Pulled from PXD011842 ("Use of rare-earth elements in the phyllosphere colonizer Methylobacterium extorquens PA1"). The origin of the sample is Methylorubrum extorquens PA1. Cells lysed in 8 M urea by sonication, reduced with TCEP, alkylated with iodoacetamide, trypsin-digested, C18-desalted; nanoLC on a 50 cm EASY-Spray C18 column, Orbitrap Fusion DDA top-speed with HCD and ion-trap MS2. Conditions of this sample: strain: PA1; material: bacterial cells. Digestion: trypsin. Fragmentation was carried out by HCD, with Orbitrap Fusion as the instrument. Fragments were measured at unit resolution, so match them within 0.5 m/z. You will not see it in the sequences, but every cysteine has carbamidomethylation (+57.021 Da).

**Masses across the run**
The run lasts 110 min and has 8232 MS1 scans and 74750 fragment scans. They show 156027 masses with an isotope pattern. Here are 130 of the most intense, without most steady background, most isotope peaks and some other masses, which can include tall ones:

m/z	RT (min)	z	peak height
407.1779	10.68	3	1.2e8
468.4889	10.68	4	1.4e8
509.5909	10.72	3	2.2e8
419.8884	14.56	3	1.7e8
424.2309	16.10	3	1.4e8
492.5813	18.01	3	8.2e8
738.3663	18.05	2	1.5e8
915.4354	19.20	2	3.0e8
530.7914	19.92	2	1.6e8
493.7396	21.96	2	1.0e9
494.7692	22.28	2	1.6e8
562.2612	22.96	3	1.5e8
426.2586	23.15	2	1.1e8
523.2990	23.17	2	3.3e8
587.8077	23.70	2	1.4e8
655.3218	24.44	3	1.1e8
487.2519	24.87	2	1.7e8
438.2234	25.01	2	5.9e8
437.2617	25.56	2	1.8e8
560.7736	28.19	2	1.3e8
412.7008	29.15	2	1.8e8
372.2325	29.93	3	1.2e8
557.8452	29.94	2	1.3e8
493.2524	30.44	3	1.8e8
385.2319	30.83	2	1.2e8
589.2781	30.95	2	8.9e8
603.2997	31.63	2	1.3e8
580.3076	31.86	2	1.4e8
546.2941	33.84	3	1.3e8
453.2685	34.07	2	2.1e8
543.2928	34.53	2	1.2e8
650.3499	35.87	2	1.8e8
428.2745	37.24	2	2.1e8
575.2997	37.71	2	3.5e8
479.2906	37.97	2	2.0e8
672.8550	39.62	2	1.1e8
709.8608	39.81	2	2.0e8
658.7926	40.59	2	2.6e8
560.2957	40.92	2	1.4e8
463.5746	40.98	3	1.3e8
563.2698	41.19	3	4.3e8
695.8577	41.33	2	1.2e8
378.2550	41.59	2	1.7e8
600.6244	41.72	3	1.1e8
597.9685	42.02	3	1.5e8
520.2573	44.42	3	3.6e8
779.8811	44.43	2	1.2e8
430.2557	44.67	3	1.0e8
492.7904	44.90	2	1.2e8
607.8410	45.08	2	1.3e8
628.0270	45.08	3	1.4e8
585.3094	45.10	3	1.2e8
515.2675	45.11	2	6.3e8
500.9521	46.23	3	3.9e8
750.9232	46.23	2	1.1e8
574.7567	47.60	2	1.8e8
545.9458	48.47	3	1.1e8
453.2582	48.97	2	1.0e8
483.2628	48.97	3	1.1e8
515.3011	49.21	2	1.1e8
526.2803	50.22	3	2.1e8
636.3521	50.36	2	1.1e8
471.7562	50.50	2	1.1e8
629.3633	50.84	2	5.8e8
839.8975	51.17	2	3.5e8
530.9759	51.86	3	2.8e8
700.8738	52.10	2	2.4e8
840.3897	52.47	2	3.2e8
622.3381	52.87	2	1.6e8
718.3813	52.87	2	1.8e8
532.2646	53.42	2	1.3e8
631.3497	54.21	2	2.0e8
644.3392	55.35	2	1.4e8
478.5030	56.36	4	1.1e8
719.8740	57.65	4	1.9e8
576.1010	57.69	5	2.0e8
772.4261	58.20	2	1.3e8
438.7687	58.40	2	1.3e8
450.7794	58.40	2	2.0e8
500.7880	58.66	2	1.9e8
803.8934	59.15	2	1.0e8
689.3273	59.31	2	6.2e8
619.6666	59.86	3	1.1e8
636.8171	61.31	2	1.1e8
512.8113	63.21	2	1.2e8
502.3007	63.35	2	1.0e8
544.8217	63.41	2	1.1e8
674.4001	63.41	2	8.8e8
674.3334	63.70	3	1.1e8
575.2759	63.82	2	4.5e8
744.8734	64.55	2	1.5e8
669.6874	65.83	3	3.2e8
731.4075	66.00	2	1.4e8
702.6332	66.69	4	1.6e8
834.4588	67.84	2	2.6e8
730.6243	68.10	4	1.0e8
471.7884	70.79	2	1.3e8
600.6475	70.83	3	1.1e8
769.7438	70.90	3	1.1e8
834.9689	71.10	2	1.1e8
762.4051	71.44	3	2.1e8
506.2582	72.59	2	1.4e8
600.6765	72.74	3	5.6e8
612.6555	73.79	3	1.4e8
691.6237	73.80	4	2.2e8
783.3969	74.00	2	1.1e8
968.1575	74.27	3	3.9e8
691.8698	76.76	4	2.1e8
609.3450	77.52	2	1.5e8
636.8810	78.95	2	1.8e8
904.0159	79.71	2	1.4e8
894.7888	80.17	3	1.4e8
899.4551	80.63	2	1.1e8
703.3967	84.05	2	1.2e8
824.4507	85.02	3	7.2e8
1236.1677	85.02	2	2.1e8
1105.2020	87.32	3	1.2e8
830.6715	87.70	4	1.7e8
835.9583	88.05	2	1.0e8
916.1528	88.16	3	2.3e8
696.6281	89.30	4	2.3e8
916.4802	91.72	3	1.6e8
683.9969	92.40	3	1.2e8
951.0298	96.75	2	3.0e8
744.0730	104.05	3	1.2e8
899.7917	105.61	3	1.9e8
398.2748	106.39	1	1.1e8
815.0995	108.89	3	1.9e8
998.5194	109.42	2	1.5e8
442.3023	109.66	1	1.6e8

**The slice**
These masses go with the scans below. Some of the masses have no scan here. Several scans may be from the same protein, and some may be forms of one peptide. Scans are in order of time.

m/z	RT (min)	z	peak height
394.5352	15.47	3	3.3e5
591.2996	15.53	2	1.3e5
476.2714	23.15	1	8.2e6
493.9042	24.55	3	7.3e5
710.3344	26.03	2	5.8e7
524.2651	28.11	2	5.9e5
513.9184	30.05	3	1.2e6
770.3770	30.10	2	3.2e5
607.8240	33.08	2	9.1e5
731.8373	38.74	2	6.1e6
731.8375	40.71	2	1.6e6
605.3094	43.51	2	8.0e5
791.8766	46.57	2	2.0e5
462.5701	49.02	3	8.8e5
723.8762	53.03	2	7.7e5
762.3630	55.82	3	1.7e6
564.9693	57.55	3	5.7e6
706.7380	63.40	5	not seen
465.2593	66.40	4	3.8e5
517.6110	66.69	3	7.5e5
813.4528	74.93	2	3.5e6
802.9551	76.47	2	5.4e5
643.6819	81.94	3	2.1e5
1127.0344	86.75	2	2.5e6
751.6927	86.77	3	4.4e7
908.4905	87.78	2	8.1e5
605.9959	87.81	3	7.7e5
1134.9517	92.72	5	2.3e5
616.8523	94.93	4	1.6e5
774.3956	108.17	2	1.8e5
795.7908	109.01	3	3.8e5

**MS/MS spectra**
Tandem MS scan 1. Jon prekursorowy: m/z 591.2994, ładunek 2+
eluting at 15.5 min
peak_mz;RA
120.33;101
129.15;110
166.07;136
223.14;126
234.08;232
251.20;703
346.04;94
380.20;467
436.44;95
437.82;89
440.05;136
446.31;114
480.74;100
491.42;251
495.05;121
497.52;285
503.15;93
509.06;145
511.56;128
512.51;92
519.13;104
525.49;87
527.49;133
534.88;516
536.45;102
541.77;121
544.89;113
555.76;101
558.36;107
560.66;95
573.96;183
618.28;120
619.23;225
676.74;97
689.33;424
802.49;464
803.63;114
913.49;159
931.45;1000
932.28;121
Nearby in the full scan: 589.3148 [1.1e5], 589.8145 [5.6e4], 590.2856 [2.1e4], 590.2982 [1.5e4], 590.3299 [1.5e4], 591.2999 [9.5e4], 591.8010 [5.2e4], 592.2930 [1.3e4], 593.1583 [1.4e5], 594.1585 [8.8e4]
Candidate: LHELAEANER - high
Source protein: histidine kinase (Mchl_4475, B7KND4, Methylorubrum extorquens)
Peaks accounted for: 223.14 is a2; 251.20 is b2; 380.20 is b3; 534.88 is y9²⁺; 618.28 is y5; 689.33 is y6; 802.49 is y7; 803.63 is y7 isotope; 913.49 is y8-H2O; 931.45 is y8; 932.28 is y8 isotope

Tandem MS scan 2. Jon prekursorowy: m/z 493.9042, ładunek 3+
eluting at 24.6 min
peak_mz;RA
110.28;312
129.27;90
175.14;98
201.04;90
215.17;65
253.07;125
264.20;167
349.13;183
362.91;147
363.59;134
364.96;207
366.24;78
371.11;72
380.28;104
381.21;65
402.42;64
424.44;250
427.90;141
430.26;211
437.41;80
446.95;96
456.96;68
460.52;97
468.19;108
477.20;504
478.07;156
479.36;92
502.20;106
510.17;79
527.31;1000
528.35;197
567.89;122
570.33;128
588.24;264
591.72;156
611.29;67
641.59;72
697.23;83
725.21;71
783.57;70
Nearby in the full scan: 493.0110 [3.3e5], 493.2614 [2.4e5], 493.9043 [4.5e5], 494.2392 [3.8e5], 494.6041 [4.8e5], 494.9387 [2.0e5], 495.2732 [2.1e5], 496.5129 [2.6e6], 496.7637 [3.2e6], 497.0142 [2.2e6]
Candidate: HDYTAHLDPPASR - high
Source protein: Oxygen sensor histidine kinase NreB (mxcQ, A0A2N9AJR8, Methylorubrum extorquens)
Peaks accounted for: 110.28 is imm. H; 175.14 is y1; 253.07 is b2; 264.20 is y5²⁺; 363.59 is b6²⁺; 430.26 is y4; 446.95 is y8²⁺; 468.19 is b8-H2O²⁺; 477.20 is b8²⁺; 527.31 is y5; 528.35 is y5 isotope; 570.33 is b5-H2O; 588.24 is b5; 725.21 is b6

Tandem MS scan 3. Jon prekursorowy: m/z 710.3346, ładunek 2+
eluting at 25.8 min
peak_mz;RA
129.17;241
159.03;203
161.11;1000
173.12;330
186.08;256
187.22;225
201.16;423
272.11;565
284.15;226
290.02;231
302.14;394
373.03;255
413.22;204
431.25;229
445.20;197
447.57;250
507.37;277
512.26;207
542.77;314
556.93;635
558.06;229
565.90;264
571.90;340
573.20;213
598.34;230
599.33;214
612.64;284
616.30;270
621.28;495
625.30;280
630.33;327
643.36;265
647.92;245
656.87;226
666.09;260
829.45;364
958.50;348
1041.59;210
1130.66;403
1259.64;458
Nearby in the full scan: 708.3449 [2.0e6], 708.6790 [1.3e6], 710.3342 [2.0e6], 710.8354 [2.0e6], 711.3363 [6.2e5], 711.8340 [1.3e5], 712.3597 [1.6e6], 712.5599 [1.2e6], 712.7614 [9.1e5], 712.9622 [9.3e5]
Candidate: GKDSGPTSVETAEAA - high
Source protein: Large ribosomal subunit protein bL17 (rplQ, A9W4R4, Methylorubrum extorquens)
Peaks accounted for: 161.11 is y2; 186.08 is b2; 284.15 is b3-NH3; 445.20 is b5; 565.90 is b12²⁺; 625.30 is b7-H2O; 630.33 is b13²⁺; 643.36 is b7; 666.09 is b14²⁺; 829.45 is b9; 958.50 is b10; 1041.59 is b11-H2O; 1130.66 is b12; 1259.64 is b13

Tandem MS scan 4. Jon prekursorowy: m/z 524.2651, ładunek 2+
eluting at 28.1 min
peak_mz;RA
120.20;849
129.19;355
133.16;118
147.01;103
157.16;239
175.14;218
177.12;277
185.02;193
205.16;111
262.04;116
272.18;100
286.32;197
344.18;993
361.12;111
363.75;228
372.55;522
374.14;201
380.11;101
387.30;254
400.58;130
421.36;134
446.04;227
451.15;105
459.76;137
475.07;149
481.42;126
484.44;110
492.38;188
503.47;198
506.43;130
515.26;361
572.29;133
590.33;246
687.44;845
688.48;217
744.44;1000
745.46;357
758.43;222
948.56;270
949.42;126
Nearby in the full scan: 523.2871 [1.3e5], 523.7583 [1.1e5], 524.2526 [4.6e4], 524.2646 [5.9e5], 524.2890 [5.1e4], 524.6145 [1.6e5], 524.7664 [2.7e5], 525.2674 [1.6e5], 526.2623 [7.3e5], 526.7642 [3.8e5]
Candidate: VGFGPSEQAR - high
Source protein: a variant or close relative of Oxygen sensor histidine kinase NreB (mxcQ, A0A2N9AJR8, Methylorubrum extorquens)
Peaks accounted for: 120.20 is imm. F; 129.19 is a2; 157.16 is b2; 175.14 is y1; 344.18 is y6²⁺; 361.12 is b4; 372.55 is y7²⁺; 374.14 is y3; 475.07 is y9²⁺; 515.26 is prec-H2O²⁺; 572.29 is y5-H2O; 590.33 is y5; 687.44 is y6; 688.48 is y6 isotope; 744.44 is y7; 745.46 is y7 isotope; 948.56 is y9; 949.42 is y9 isotope

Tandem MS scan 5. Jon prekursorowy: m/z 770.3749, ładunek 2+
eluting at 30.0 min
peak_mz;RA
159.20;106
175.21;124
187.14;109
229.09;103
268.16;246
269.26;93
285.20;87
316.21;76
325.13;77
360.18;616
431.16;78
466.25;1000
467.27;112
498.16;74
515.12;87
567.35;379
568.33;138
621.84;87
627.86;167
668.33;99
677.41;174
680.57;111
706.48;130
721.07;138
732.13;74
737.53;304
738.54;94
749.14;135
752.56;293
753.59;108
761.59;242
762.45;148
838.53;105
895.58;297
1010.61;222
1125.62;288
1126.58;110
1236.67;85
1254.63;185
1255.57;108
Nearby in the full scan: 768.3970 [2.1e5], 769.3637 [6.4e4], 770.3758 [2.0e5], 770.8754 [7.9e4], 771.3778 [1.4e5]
Candidate: VSVEDDGTGITPGHR - high
Source protein: Oxygen sensor histidine kinase NreB (mxcQ, A0A2N9AJR8, Methylorubrum extorquens)
Peaks accounted for: 159.20 is a2; 175.21 is y1; 187.14 is b2; 268.16 is b3-H2O; 466.25 is y4; 467.27 is y4 isotope; 567.35 is y5; 568.33 is y5 isotope; 627.86 is y12²⁺; 677.41 is y13²⁺; 680.57 is y6; 721.07 is y14²⁺; 737.53 is y7; 738.54 is y7 isotope; 761.59 is prec-H2O²⁺; 838.53 is y8; 895.58 is y9; 1010.61 is y10; 1125.62 is y11; 1126.58 is y11 isotope; 1236.67 is y12-H2O; 1254.63 is y12; 1255.57 is y12 isotope

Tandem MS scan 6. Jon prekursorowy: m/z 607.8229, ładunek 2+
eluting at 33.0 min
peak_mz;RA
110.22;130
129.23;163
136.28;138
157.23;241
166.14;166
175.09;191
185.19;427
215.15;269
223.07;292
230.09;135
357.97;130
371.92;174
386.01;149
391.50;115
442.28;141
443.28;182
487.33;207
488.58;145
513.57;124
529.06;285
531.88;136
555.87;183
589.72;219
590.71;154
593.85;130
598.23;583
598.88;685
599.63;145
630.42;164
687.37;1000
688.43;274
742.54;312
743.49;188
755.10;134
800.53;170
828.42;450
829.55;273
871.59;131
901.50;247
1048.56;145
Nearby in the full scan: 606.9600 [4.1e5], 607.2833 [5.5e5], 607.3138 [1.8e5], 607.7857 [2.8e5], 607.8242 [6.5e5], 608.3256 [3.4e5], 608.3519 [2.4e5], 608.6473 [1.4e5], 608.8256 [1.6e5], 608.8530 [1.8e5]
Candidate: LAETLGTPQER - high
Source protein: histidine kinase (Mchl_4475, B7KND4, Methylorubrum extorquens)
Peaks accounted for: 157.23 is a2; 175.09 is y1; 185.19 is b2; 529.06 is y4; 598.88 is prec-H2O²⁺; 630.42 is y5; 687.37 is y6; 688.43 is y6 isotope; 800.53 is y7; 901.50 is y8

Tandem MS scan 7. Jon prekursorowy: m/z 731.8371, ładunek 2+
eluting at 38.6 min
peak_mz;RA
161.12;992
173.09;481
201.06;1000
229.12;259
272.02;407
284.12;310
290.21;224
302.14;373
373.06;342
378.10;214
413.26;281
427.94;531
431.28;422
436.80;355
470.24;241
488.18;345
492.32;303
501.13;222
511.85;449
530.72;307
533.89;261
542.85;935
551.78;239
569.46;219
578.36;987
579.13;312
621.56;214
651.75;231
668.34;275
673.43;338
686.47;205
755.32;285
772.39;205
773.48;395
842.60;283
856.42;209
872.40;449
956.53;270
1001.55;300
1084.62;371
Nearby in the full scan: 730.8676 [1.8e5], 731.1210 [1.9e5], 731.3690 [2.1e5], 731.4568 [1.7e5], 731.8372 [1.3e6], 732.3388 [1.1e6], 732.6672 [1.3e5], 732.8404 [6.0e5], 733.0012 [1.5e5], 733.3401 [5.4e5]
Against scan 3, this peptide measures about 43.00 Da heavier. The peaks in common include that scan's y2. Moved by the same mass: scan 3's b2 to 229.12, b5 to 488.18, b7 to 686.47, b9 to 872.40, b10 to 1001.55.
Candidate: [Carbamyl]-GKDSGPTSVETAEAA - medium; else GK[Carbamyl]DSGPTSVETAEAA - very low
Too few site-determining ions to place the modification firmly.
Source protein: Large ribosomal subunit protein bL17 (rplQ, A9W4R4, Methylorubrum extorquens)
Peaks accounted for (best match): 161.12 is y2; 201.06 is a2; 229.12 is b2; 290.21 is y3; 413.26 is b4-H2O; 431.28 is b4; 436.80 is b9²⁺; 470.24 is b5-H2O; 488.18 is b5; 551.78 is b11²⁺; 651.75 is b13²⁺; 668.34 is b7-H2O; 686.47 is b7; 755.32 is b8-H2O; 773.48 is b8; 872.40 is b9; 1001.55 is b10; 1084.62 is b11-H2O

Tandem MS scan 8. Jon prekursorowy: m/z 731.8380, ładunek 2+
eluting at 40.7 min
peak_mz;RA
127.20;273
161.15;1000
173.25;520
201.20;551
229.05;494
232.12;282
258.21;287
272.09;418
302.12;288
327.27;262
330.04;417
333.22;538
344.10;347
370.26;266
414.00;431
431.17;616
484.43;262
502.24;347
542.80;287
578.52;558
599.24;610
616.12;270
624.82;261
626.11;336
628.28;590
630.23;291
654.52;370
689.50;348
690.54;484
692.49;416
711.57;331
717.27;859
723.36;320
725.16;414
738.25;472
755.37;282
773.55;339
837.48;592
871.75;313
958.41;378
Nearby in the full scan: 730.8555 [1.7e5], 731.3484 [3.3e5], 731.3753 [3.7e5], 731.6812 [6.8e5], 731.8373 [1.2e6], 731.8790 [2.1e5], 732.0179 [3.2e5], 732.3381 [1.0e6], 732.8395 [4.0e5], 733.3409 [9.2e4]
Candidate: [Carbamyl]-GKDSGPTSVETAEAA - very low; else GK[Carbamyl]DSGPTSVETAEAA - very low
Too few site-determining ions to place the modification firmly.
Source protein: Large ribosomal subunit protein bL17 (rplQ, A9W4R4, Methylorubrum extorquens), if the peptide is right
Peaks accounted for (best match): 161.15 is y2; 201.20 is a2; 229.05 is b2; 327.27 is b3-NH3; 344.10 is b3; 431.17 is b4; 542.80 is b11-H2O²⁺; 690.54 is y7; 755.37 is b8-H2O; 773.55 is b8

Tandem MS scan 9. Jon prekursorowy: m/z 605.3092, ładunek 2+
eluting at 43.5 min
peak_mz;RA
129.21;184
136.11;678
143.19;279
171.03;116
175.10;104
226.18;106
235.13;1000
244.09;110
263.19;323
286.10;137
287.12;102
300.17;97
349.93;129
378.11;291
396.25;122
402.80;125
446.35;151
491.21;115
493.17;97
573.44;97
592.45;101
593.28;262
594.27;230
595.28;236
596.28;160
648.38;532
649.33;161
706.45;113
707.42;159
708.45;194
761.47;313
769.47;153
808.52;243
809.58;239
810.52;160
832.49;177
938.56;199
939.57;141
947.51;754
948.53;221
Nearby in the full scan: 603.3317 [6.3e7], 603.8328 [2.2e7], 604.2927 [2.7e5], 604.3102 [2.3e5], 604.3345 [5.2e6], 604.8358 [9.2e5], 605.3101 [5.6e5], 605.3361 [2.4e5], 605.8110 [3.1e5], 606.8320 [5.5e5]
Candidate: YVDAISDTVAR - high
Source protein: histidine kinase (Mchl_4475, B7KND4, Methylorubrum extorquens)
Peaks accounted for: 175.10 is y1; 235.13 is a2; 263.19 is b2; 378.11 is b3; 446.35 is y4; 648.38 is y6; 761.47 is y7; 832.49 is y8; 947.51 is y9; 948.53 is y9 isotope

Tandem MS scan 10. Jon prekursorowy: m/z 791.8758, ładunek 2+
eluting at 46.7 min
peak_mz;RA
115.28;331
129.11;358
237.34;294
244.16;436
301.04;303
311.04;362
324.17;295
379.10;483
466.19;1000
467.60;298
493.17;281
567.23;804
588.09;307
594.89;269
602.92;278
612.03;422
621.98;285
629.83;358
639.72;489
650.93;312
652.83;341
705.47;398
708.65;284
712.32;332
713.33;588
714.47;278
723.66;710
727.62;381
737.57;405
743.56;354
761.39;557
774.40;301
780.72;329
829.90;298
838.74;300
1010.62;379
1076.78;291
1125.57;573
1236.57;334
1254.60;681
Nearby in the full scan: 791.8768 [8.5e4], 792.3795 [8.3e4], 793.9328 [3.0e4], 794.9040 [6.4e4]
Compared with scan 5, the neutral mass is about 43.00 Da heavier. Shared peaks include that scan's y4, y5, y7, y8, y10, y11 and y12.
Candidate: [Carbamyl]-VSVEDDGTGITPGHR - medium
Source protein: Oxygen sensor histidine kinase NreB (mxcQ, A0A2N9AJR8, Methylorubrum extorquens), if the peptide is right
Peaks accounted for: 115.28 is a1; 301.04 is a3; 466.19 is y4; 567.23 is y5; 737.57 is y7; 838.74 is y8; 1010.62 is y10; 1125.57 is y11; 1254.60 is y12

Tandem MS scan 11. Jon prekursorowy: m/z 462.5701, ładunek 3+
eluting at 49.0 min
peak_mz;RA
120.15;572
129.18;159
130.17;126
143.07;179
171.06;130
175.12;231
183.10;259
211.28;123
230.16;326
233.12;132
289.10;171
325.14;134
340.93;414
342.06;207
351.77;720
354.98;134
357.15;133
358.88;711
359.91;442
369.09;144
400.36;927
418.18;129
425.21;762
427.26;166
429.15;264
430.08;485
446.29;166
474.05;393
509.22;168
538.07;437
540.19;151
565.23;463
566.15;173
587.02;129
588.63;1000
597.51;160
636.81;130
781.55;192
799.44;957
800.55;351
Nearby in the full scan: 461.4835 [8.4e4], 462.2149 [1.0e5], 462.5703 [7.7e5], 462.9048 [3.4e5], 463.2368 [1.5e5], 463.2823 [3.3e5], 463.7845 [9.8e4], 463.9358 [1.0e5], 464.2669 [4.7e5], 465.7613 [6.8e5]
Candidate: LPTGAFPHFENR - high
Source protein: Alpha/beta fold hydrolase (KEC54_23905, A0AAX3WEM2, Methylorubrum extorquens)
Peaks accounted for: 120.15 is imm. F; 175.12 is y1; 183.10 is a2; 211.28 is b2; 289.10 is y2; 351.77 is y5²⁺; 358.88 is y9³⁺; 369.09 is b4; 400.36 is y6²⁺; 418.18 is y3; 425.21 is y11³⁺; 474.05 is y7²⁺; 509.22 is y8²⁺; 538.07 is y9²⁺; 565.23 is y4; 566.15 is y4 isotope; 588.63 is y10²⁺; 597.51 is b11-H2O²⁺; 636.81 is y11²⁺; 799.44 is y6; 800.55 is y6 isotope

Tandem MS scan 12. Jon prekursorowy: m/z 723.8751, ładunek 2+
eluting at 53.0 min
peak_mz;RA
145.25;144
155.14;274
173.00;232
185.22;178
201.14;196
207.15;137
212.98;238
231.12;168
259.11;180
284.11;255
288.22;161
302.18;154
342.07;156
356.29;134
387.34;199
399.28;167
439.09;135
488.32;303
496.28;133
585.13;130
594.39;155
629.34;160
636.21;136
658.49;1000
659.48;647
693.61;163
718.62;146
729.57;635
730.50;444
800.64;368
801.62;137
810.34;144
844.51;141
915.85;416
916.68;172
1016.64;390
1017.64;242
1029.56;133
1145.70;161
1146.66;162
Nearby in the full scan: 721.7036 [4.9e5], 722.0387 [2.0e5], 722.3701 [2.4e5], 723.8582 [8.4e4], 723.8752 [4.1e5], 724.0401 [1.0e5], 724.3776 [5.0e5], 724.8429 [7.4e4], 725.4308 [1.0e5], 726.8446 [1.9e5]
Candidate: ATEETDAAGLTVLR - high
Source protein: Oxygen sensor histidine kinase NreB (mxcQ, A0A2N9AJR8, Methylorubrum extorquens)
Peaks accounted for: 145.25 is a2; 155.14 is b2-H2O; 284.11 is b3-H2O; 288.22 is y2; 302.18 is b3; 356.29 is y7-H2O²⁺; 387.34 is y3; 488.32 is y4; 629.34 is b6-H2O; 658.49 is y6; 729.57 is y7; 800.64 is y8; 801.62 is y8 isotope; 1016.64 is y10; 1017.64 is y10 isotope; 1145.70 is y11

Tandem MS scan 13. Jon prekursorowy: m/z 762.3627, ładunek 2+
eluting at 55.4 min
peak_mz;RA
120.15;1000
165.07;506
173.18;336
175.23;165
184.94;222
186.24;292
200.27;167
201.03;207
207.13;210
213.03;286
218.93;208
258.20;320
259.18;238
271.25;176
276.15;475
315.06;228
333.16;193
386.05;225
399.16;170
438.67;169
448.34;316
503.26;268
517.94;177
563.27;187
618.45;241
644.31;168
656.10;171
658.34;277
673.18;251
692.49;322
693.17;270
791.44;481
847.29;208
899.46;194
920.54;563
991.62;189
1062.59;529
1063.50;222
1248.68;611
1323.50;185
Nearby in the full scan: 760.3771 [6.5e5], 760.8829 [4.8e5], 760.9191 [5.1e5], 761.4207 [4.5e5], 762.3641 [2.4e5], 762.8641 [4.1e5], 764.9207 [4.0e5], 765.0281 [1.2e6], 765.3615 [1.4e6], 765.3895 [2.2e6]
Candidate: FQGEAAEVMLGSER - high
Source protein: Peptidyl-tRNA hydrolase (pth, A9W5L3, Methylorubrum extorquens)
Peaks accounted for: 175.23 is y1; 258.20 is b2-H2O; 276.15 is b2; 333.16 is b3; 448.34 is y4; 692.49 is y6; 791.44 is y7; 920.54 is y8; 991.62 is y9; 1062.59 is y10; 1063.50 is y10 isotope; 1248.68 is y12

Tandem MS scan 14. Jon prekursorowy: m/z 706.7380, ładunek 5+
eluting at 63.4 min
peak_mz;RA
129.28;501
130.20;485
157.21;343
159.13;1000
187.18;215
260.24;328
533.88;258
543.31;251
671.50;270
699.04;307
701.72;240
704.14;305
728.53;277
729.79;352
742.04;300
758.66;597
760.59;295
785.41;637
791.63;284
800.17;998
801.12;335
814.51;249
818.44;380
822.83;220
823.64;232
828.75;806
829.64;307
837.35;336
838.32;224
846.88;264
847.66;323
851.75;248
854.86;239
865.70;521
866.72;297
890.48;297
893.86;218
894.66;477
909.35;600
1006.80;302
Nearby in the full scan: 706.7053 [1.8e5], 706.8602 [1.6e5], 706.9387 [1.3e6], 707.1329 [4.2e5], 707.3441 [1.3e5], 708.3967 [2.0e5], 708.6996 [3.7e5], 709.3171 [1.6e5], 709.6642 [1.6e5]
Candidate: unidentified

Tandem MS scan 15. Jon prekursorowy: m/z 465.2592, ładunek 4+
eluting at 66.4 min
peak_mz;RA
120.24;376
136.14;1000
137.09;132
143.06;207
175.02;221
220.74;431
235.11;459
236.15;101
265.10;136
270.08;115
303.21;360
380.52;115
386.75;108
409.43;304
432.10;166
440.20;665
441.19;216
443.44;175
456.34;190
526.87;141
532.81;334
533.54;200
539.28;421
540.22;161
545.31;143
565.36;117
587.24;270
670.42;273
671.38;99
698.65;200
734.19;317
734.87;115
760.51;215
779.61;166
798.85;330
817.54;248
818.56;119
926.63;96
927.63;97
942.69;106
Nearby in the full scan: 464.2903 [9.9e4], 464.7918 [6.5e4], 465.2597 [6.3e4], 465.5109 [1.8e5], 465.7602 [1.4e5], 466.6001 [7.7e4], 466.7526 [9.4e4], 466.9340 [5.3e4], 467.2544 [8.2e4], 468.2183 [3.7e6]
Candidate: VYEALRLPVFMVHGAR - high
Source protein: Alpha/beta fold hydrolase (KEC54_23905, A0AAX3WEM2, Methylorubrum extorquens)
Peaks accounted for: 120.24 is imm. F; 136.14 is imm. Y; 175.02 is y1; 220.74 is y4²⁺; 235.11 is a2; 270.08 is y5²⁺; 303.21 is y3; 409.43 is y7²⁺; 440.20 is y4; 441.19 is y4 isotope; 532.81 is y14³⁺; 539.28 is y5; 540.22 is y5 isotope; 587.24 is y15³⁺; 670.42 is y6; 671.38 is y6 isotope; 698.65 is y12²⁺; 734.19 is y13²⁺; 798.85 is y14²⁺; 817.54 is y7 or a7; 942.69 is b8

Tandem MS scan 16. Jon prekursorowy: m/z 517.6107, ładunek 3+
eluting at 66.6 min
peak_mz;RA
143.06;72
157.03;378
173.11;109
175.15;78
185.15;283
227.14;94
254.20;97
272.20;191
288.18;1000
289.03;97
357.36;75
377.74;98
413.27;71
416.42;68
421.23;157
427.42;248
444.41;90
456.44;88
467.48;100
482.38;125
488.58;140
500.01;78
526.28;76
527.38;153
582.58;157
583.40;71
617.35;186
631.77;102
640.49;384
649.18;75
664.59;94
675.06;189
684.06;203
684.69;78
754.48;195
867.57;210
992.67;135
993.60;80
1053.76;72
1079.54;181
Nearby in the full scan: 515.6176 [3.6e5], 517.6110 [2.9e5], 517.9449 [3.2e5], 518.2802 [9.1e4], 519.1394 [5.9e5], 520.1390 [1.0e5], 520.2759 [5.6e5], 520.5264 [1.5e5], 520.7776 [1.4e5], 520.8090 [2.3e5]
Candidate: SPSPESVLHTLDLR - high
Source protein: Oxygen sensor histidine kinase NreB (mxcQ, A0A2N9AJR8, Methylorubrum extorquens)
Peaks accounted for: 157.03 is a2 or y1-H2O; 175.15 is y1; 185.15 is b2; 254.20 is b3-H2O; 272.20 is b3; 288.18 is y2; 377.74 is y6²⁺; 427.42 is y11³⁺; 456.44 is y12³⁺; 527.38 is y9²⁺; 617.35 is y5; 640.49 is y11²⁺; 675.06 is y12-H2O²⁺; 684.06 is y12²⁺; 754.48 is y6; 867.57 is y7; 1053.76 is y9

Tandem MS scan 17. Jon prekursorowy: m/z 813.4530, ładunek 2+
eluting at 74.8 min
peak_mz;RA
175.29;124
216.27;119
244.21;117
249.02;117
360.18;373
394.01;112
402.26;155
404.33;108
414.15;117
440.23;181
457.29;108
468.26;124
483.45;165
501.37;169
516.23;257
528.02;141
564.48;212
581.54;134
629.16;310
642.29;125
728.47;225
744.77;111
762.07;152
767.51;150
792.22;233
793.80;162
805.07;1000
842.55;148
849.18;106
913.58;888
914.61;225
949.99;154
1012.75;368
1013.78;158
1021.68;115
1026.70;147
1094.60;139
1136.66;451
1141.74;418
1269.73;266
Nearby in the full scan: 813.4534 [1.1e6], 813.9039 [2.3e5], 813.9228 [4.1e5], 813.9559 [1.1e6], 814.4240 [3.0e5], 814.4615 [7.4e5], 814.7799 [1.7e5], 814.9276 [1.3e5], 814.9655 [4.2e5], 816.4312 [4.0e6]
Candidate: AGDIGSIVGQVQVLNR - high
Source protein: Oxygen sensor histidine kinase NreB (mxcQ, A0A2N9AJR8, Methylorubrum extorquens)
Peaks accounted for: 175.29 is y1; 216.27 is a3; 244.21 is b3; 402.26 is y3; 414.15 is b5; 457.29 is y8²⁺; 501.37 is y4; 728.47 is y6; 913.58 is y8; 914.61 is y8 isotope; 1012.75 is y9; 1013.78 is y9 isotope; 1269.73 is y12

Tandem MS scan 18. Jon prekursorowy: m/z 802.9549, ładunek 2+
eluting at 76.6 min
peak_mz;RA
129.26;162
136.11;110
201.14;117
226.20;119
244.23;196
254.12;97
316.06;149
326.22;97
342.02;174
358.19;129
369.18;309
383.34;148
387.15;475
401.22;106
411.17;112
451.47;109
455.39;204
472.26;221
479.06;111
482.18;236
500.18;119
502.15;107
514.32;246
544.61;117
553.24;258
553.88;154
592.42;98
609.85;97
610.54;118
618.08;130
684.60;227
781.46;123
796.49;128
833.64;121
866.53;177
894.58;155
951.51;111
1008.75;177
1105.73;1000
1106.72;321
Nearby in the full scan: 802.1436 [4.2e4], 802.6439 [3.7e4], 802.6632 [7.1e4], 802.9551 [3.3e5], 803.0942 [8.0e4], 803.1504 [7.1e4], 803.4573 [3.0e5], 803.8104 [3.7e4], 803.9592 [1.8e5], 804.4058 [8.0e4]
Candidate: ASLDLPGGPLGIGVNPK - high
Source protein: MxaE-like protein (mxaE, Q8GEL3, Methylorubrum extorquens)
Peaks accounted for: 129.26 is y1-H2O; 226.20 is y2-H2O; 244.23 is y2 or a3; 254.12 is b3-H2O; 358.19 is y3; 369.18 is b4-H2O; 387.15 is b4; 472.26 is a5; 482.18 is b5-H2O; 500.18 is b5; 514.32 is y5; 609.85 is y13²⁺; 684.60 is y7; 894.58 is y9; 951.51 is y10; 1008.75 is y11; 1105.73 is y12; 1106.72 is y12 isotope

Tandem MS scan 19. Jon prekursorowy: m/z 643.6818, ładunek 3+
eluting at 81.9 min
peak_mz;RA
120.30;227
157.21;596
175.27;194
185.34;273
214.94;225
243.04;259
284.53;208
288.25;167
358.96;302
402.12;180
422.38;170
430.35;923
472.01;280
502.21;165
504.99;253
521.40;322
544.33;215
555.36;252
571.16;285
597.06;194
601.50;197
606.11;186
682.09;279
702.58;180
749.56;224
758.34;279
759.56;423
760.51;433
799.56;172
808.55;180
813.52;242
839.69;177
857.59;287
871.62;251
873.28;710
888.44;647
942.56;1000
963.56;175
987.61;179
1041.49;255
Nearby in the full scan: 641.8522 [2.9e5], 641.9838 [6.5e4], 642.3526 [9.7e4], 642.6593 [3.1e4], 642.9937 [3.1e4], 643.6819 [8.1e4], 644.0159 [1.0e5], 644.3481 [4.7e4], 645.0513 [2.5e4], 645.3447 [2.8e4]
Candidate: ALETRLEEVEDTLAAIR - fairly high; else TLEARLEEVEDTLAAIR - very low
The fragments do not clearly separate these candidates.
Source protein: histidine kinase (Mchl_4475, B7KND4, Methylorubrum extorquens)
Peaks accounted for (best match): 157.21 is a2 or y1-H2O; 175.27 is y1; 185.34 is b2; 288.25 is y2; 358.96 is y3; 430.35 is y4; 472.01 is b8²⁺; 521.40 is b9²⁺; 758.34 is y13²⁺; 759.56 is y7; 799.56 is y14-H2O²⁺; 808.55 is y14²⁺; 813.52 is b7; 873.28 is y15²⁺; 888.44 is y8; 942.56 is b8; 987.61 is y9; 1041.49 is b9

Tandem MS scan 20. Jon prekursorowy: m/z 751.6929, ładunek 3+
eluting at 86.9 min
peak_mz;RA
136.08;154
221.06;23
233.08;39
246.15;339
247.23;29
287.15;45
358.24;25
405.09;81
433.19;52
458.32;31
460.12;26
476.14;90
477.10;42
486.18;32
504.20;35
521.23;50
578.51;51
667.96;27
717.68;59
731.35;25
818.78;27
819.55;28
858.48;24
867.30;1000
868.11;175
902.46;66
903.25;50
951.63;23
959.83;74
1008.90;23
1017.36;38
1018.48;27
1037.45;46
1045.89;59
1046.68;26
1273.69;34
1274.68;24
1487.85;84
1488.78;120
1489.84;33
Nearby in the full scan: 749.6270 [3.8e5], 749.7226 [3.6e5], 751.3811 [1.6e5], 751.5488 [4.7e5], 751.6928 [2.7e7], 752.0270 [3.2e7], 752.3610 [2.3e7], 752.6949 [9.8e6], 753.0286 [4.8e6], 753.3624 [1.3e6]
Candidate: YGDNAPMAVIEFVDRDVDAR - high
Source protein: Large ribosomal subunit protein bL17 (rplQ, A9W4R4, Methylorubrum extorquens)
Peaks accounted for: 136.08 is imm. Y; 221.06 is b2; 246.15 is y2; 433.19 is b4-NH3; 460.12 is y4; 504.20 is b5-NH3; 521.23 is b5; 578.51 is y15³⁺; 667.96 is y11²⁺; 717.68 is y12²⁺; 818.78 is y14²⁺; 867.30 is y15²⁺; 959.83 is y17²⁺; 1017.36 is y18²⁺; 1045.89 is y19²⁺; 1487.85 is y13-NH3

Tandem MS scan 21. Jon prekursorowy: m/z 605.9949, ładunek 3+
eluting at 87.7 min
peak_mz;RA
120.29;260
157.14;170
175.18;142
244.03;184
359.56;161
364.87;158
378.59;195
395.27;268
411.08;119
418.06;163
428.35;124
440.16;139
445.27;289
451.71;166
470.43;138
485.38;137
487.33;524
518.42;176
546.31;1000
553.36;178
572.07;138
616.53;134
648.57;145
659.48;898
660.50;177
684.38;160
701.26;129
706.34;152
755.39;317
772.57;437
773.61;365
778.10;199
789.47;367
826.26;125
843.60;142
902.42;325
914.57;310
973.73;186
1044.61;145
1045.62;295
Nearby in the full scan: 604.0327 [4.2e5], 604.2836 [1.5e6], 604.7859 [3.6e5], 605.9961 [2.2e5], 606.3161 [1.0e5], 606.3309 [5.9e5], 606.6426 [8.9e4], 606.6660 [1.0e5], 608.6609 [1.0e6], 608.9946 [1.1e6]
Candidate: FAAGGQDAALAALITQAAR - fairly high
Source protein: histidine kinase (Mchl_4475, B7KND4, Methylorubrum extorquens)
Peaks accounted for: 157.14 is y1-H2O; 175.18 is y1; 395.27 is b9²⁺; 428.35 is y4-NH3; 445.27 is y4; 451.71 is b10²⁺; 487.33 is b11²⁺; 546.31 is y5; 659.48 is y6; 660.50 is y6 isotope; 701.26 is b8-NH3; 772.57 is y7; 789.47 is b9; 843.60 is y8; 902.42 is b10; 914.57 is y9; 1044.61 is b12

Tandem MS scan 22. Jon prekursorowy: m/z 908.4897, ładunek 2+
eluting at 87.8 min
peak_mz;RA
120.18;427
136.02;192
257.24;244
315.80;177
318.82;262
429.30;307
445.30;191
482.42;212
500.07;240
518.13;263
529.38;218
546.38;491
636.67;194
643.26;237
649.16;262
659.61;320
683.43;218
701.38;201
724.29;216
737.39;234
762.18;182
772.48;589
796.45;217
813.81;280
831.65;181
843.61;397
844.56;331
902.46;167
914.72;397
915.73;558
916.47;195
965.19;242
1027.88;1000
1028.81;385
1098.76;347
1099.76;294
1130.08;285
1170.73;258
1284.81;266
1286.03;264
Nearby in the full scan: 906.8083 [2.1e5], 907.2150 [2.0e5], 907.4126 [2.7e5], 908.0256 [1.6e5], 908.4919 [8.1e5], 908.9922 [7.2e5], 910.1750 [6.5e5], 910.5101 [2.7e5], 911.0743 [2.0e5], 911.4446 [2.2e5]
The same neutral mass as scan 21, at another charge and at about the same time. Recurring here: scan 21's b10, y4, y5, y6, y7, y8 and y9.
Candidate: FAAGGQDAALAALITQAAR - high
Source protein: histidine kinase (Mchl_4475, B7KND4, Methylorubrum extorquens)
Peaks accounted for: 445.30 is y4; 529.38 is y5-NH3; 546.38 is y5; 643.26 is y13²⁺; 659.61 is y6; 701.38 is b8-NH3; 772.48 is y7; 843.61 is y8; 902.46 is b10; 914.72 is y9; 1027.88 is y10; 1028.81 is y10 isotope; 1098.76 is y11; 1099.76 is y11 isotope; 1284.81 is y13

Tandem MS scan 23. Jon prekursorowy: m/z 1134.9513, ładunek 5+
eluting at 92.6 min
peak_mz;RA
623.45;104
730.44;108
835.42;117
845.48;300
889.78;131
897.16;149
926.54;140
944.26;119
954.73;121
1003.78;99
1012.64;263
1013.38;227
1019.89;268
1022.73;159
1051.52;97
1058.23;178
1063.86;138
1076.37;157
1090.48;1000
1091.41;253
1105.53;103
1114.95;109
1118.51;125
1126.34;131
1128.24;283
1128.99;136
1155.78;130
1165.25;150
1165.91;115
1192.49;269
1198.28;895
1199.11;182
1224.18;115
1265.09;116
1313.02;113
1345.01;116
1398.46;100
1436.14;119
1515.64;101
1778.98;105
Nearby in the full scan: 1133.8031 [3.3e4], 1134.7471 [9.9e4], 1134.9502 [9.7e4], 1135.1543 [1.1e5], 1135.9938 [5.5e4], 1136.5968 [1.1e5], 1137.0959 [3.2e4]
Candidate: not identified

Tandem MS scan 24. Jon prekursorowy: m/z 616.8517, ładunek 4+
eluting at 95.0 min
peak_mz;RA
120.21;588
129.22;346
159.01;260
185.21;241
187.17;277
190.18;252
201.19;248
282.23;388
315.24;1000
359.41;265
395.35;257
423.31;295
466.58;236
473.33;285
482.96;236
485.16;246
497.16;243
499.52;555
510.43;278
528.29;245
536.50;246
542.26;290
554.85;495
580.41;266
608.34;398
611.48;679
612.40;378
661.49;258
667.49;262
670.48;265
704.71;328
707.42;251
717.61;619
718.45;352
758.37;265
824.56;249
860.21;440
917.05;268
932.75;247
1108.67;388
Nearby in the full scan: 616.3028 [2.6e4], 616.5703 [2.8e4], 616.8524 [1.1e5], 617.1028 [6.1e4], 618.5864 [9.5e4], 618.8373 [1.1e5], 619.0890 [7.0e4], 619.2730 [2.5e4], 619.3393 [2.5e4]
Candidate: FFKIPLADVIVLHDELDLAPAK - high
Source protein: Peptidyl-tRNA hydrolase (pth, A9W5L3, Methylorubrum extorquens)
Peaks accounted for: 120.21 is imm. F; 129.22 is y1-H2O; 201.19 is y2-NH3; 315.24 is y3; 395.35 is a3; 423.31 is b3; 499.52 is y5; 536.50 is b4; 554.85 is y10²⁺; 580.41 is b15³⁺; 611.48 is y11²⁺; 717.61 is y13²⁺; 824.56 is y15²⁺; 860.21 is y16²⁺; 932.75 is b8; 1108.67 is y10

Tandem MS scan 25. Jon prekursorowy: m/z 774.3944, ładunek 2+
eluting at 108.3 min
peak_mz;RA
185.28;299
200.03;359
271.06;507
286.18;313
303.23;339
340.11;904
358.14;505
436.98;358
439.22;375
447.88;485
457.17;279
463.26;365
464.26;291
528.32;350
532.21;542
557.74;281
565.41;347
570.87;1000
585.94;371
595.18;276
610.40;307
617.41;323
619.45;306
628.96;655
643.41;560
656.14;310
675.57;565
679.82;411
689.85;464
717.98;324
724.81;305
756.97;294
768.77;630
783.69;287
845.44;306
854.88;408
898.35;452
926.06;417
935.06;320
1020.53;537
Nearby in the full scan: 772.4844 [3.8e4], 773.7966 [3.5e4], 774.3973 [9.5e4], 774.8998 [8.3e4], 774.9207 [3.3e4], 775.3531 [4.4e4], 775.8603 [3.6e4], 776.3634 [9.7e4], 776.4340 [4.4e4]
Candidate: [Carbamyl]-GVASVADMVGTLTGAR - fairly high
Source protein: histidine kinase (Mchl_4475, B7KND4, Methylorubrum extorquens)
Peaks accounted for: 200.03 is b2; 271.06 is b3; 303.23 is y3; 340.11 is b4-H2O; 358.14 is b4; 439.22 is b5-H2O; 457.17 is b5; 528.32 is b6; 643.41 is b7; 675.57 is y7; 1020.53 is y10

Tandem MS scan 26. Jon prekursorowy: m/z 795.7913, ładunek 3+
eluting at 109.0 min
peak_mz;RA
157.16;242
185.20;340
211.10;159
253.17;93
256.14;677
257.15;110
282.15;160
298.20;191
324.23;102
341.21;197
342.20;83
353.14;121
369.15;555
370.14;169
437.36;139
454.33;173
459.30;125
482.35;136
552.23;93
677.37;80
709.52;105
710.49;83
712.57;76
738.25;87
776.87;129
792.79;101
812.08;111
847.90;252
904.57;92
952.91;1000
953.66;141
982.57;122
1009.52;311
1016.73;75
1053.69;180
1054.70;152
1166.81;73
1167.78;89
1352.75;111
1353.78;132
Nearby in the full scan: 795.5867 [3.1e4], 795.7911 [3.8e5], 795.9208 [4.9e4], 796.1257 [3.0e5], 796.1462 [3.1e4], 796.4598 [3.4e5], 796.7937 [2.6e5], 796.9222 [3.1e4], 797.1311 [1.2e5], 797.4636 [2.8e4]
Candidate: ALALLPLAAAGAWIAWSHLGLNR - high
Source protein: Alpha/beta fold hydrolase (KEC54_23905, A0AAX3WEM2, Methylorubrum extorquens)
Peaks accounted for: 157.16 is a2 or y1-H2O; 185.20 is b2; 256.14 is b3; 369.15 is b4; 370.14 is b4 isotope; 454.33 is a5; 459.30 is y4; 482.35 is b5; 709.52 is y6; 712.57 is y12²⁺; 776.87 is y14²⁺; 812.08 is y15²⁺; 847.90 is y16²⁺; 952.91 is y18²⁺; 982.57 is y8; 1009.52 is y19²⁺; 1016.73 is b12-NH3; 1053.69 is y9; 1054.70 is y9 isotope; 1166.81 is y10; 1352.75 is y11

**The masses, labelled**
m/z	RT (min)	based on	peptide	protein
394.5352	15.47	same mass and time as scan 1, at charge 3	LHELAEANER	histidine kinase (B7KND4)
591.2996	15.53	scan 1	LHELAEANER	histidine kinase (B7KND4)
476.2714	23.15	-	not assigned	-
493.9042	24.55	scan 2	HDYTAHLDPPASR	mxcQ
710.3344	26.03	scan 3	GKDSGPTSVETAEAA	rplQ
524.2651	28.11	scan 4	VGFGPSEQAR	a variant or close relative of mxcQ
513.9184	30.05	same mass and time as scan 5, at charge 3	VSVEDDGTGITPGHR	mxcQ
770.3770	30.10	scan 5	VSVEDDGTGITPGHR	mxcQ
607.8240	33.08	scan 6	LAETLGTPQER	histidine kinase (B7KND4)
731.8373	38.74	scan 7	[Carbamyl]-GKDSGPTSVETAEAA (site uncertain)	rplQ
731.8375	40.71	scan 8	[Carbamyl]-GKDSGPTSVETAEAA (only a guess)	rplQ, if the peptide is right
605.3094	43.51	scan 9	YVDAISDTVAR	histidine kinase (B7KND4)
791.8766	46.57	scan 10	[Carbamyl]-VSVEDDGTGITPGHR (uncertain)	mxcQ, if the peptide is right
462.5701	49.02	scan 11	LPTGAFPHFENR	Alpha/beta fold hydrolase (A0AAX3WEM2)
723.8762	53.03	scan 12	ATEETDAAGLTVLR	mxcQ
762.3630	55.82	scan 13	FQGEAAEVMLGSER	pth
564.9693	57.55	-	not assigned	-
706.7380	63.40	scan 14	not assigned	-
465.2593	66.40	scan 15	VYEALRLPVFMVHGAR	Alpha/beta fold hydrolase (A0AAX3WEM2)
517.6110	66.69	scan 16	SPSPESVLHTLDLR	mxcQ
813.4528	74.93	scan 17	AGDIGSIVGQVQVLNR	mxcQ
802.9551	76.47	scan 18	ASLDLPGGPLGIGVNPK	mxaE
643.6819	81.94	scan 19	ALETRLEEVEDTLAAIR	histidine kinase (B7KND4)
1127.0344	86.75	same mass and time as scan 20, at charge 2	YGDNAPMAVIEFVDRDVDAR	rplQ
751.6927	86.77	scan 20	YGDNAPMAVIEFVDRDVDAR	rplQ
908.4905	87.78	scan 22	FAAGGQDAALAALITQAAR	histidine kinase (B7KND4)
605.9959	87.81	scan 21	FAAGGQDAALAALITQAAR	histidine kinase (B7KND4)
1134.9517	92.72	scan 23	not assigned	-
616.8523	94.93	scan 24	FFKIPLADVIVLHDELDLAPAK	pth
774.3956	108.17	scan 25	[Carbamyl]-GVASVADMVGTLTGAR	histidine kinase (B7KND4)
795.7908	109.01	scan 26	ALALLPLAAAGAWIAWSHLGLNR	Alpha/beta fold hydrolase (A0AAX3WEM2)

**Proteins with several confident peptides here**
- Scans 1, 6, 9, 19, 21, 22 and 25: 6 peptides of histidine kinase (Mchl_4475, B7KND4, Methylorubrum extorquens). These scans cover residues 19-35, 90-100, 109-127, 176-185, 247-257 and 284-299 of its 587 residues.
- Scans 2, 4, 5, 12, 16 and 17: 6 peptides of Oxygen sensor histidine kinase NreB (mxcQ, A0A2N9AJR8, Methylorubrum extorquens) or of its close relatives. Scan 10 may belong here too.
- Scans 3, 7 and 20: 2 peptides of Large ribosomal subunit protein bL17 (rplQ, A9W4R4, Methylorubrum extorquens). These scans cover residues 104-138 of its 138 residues. Scan 8 may belong here too.
- Scans 11, 15 and 26: 3 peptides of Alpha/beta fold hydrolase (KEC54_23905, A0AAX3WEM2, Methylorubrum extorquens). These scans cover residues 15-37, 269-284 and 307-318 of its 342 residues.
- Scans 13 and 24: 2 peptides of Peptidyl-tRNA hydrolase (pth, A9W5L3, Methylorubrum extorquens). These scans cover residues 42-55 and 78-99 of its 210 residues.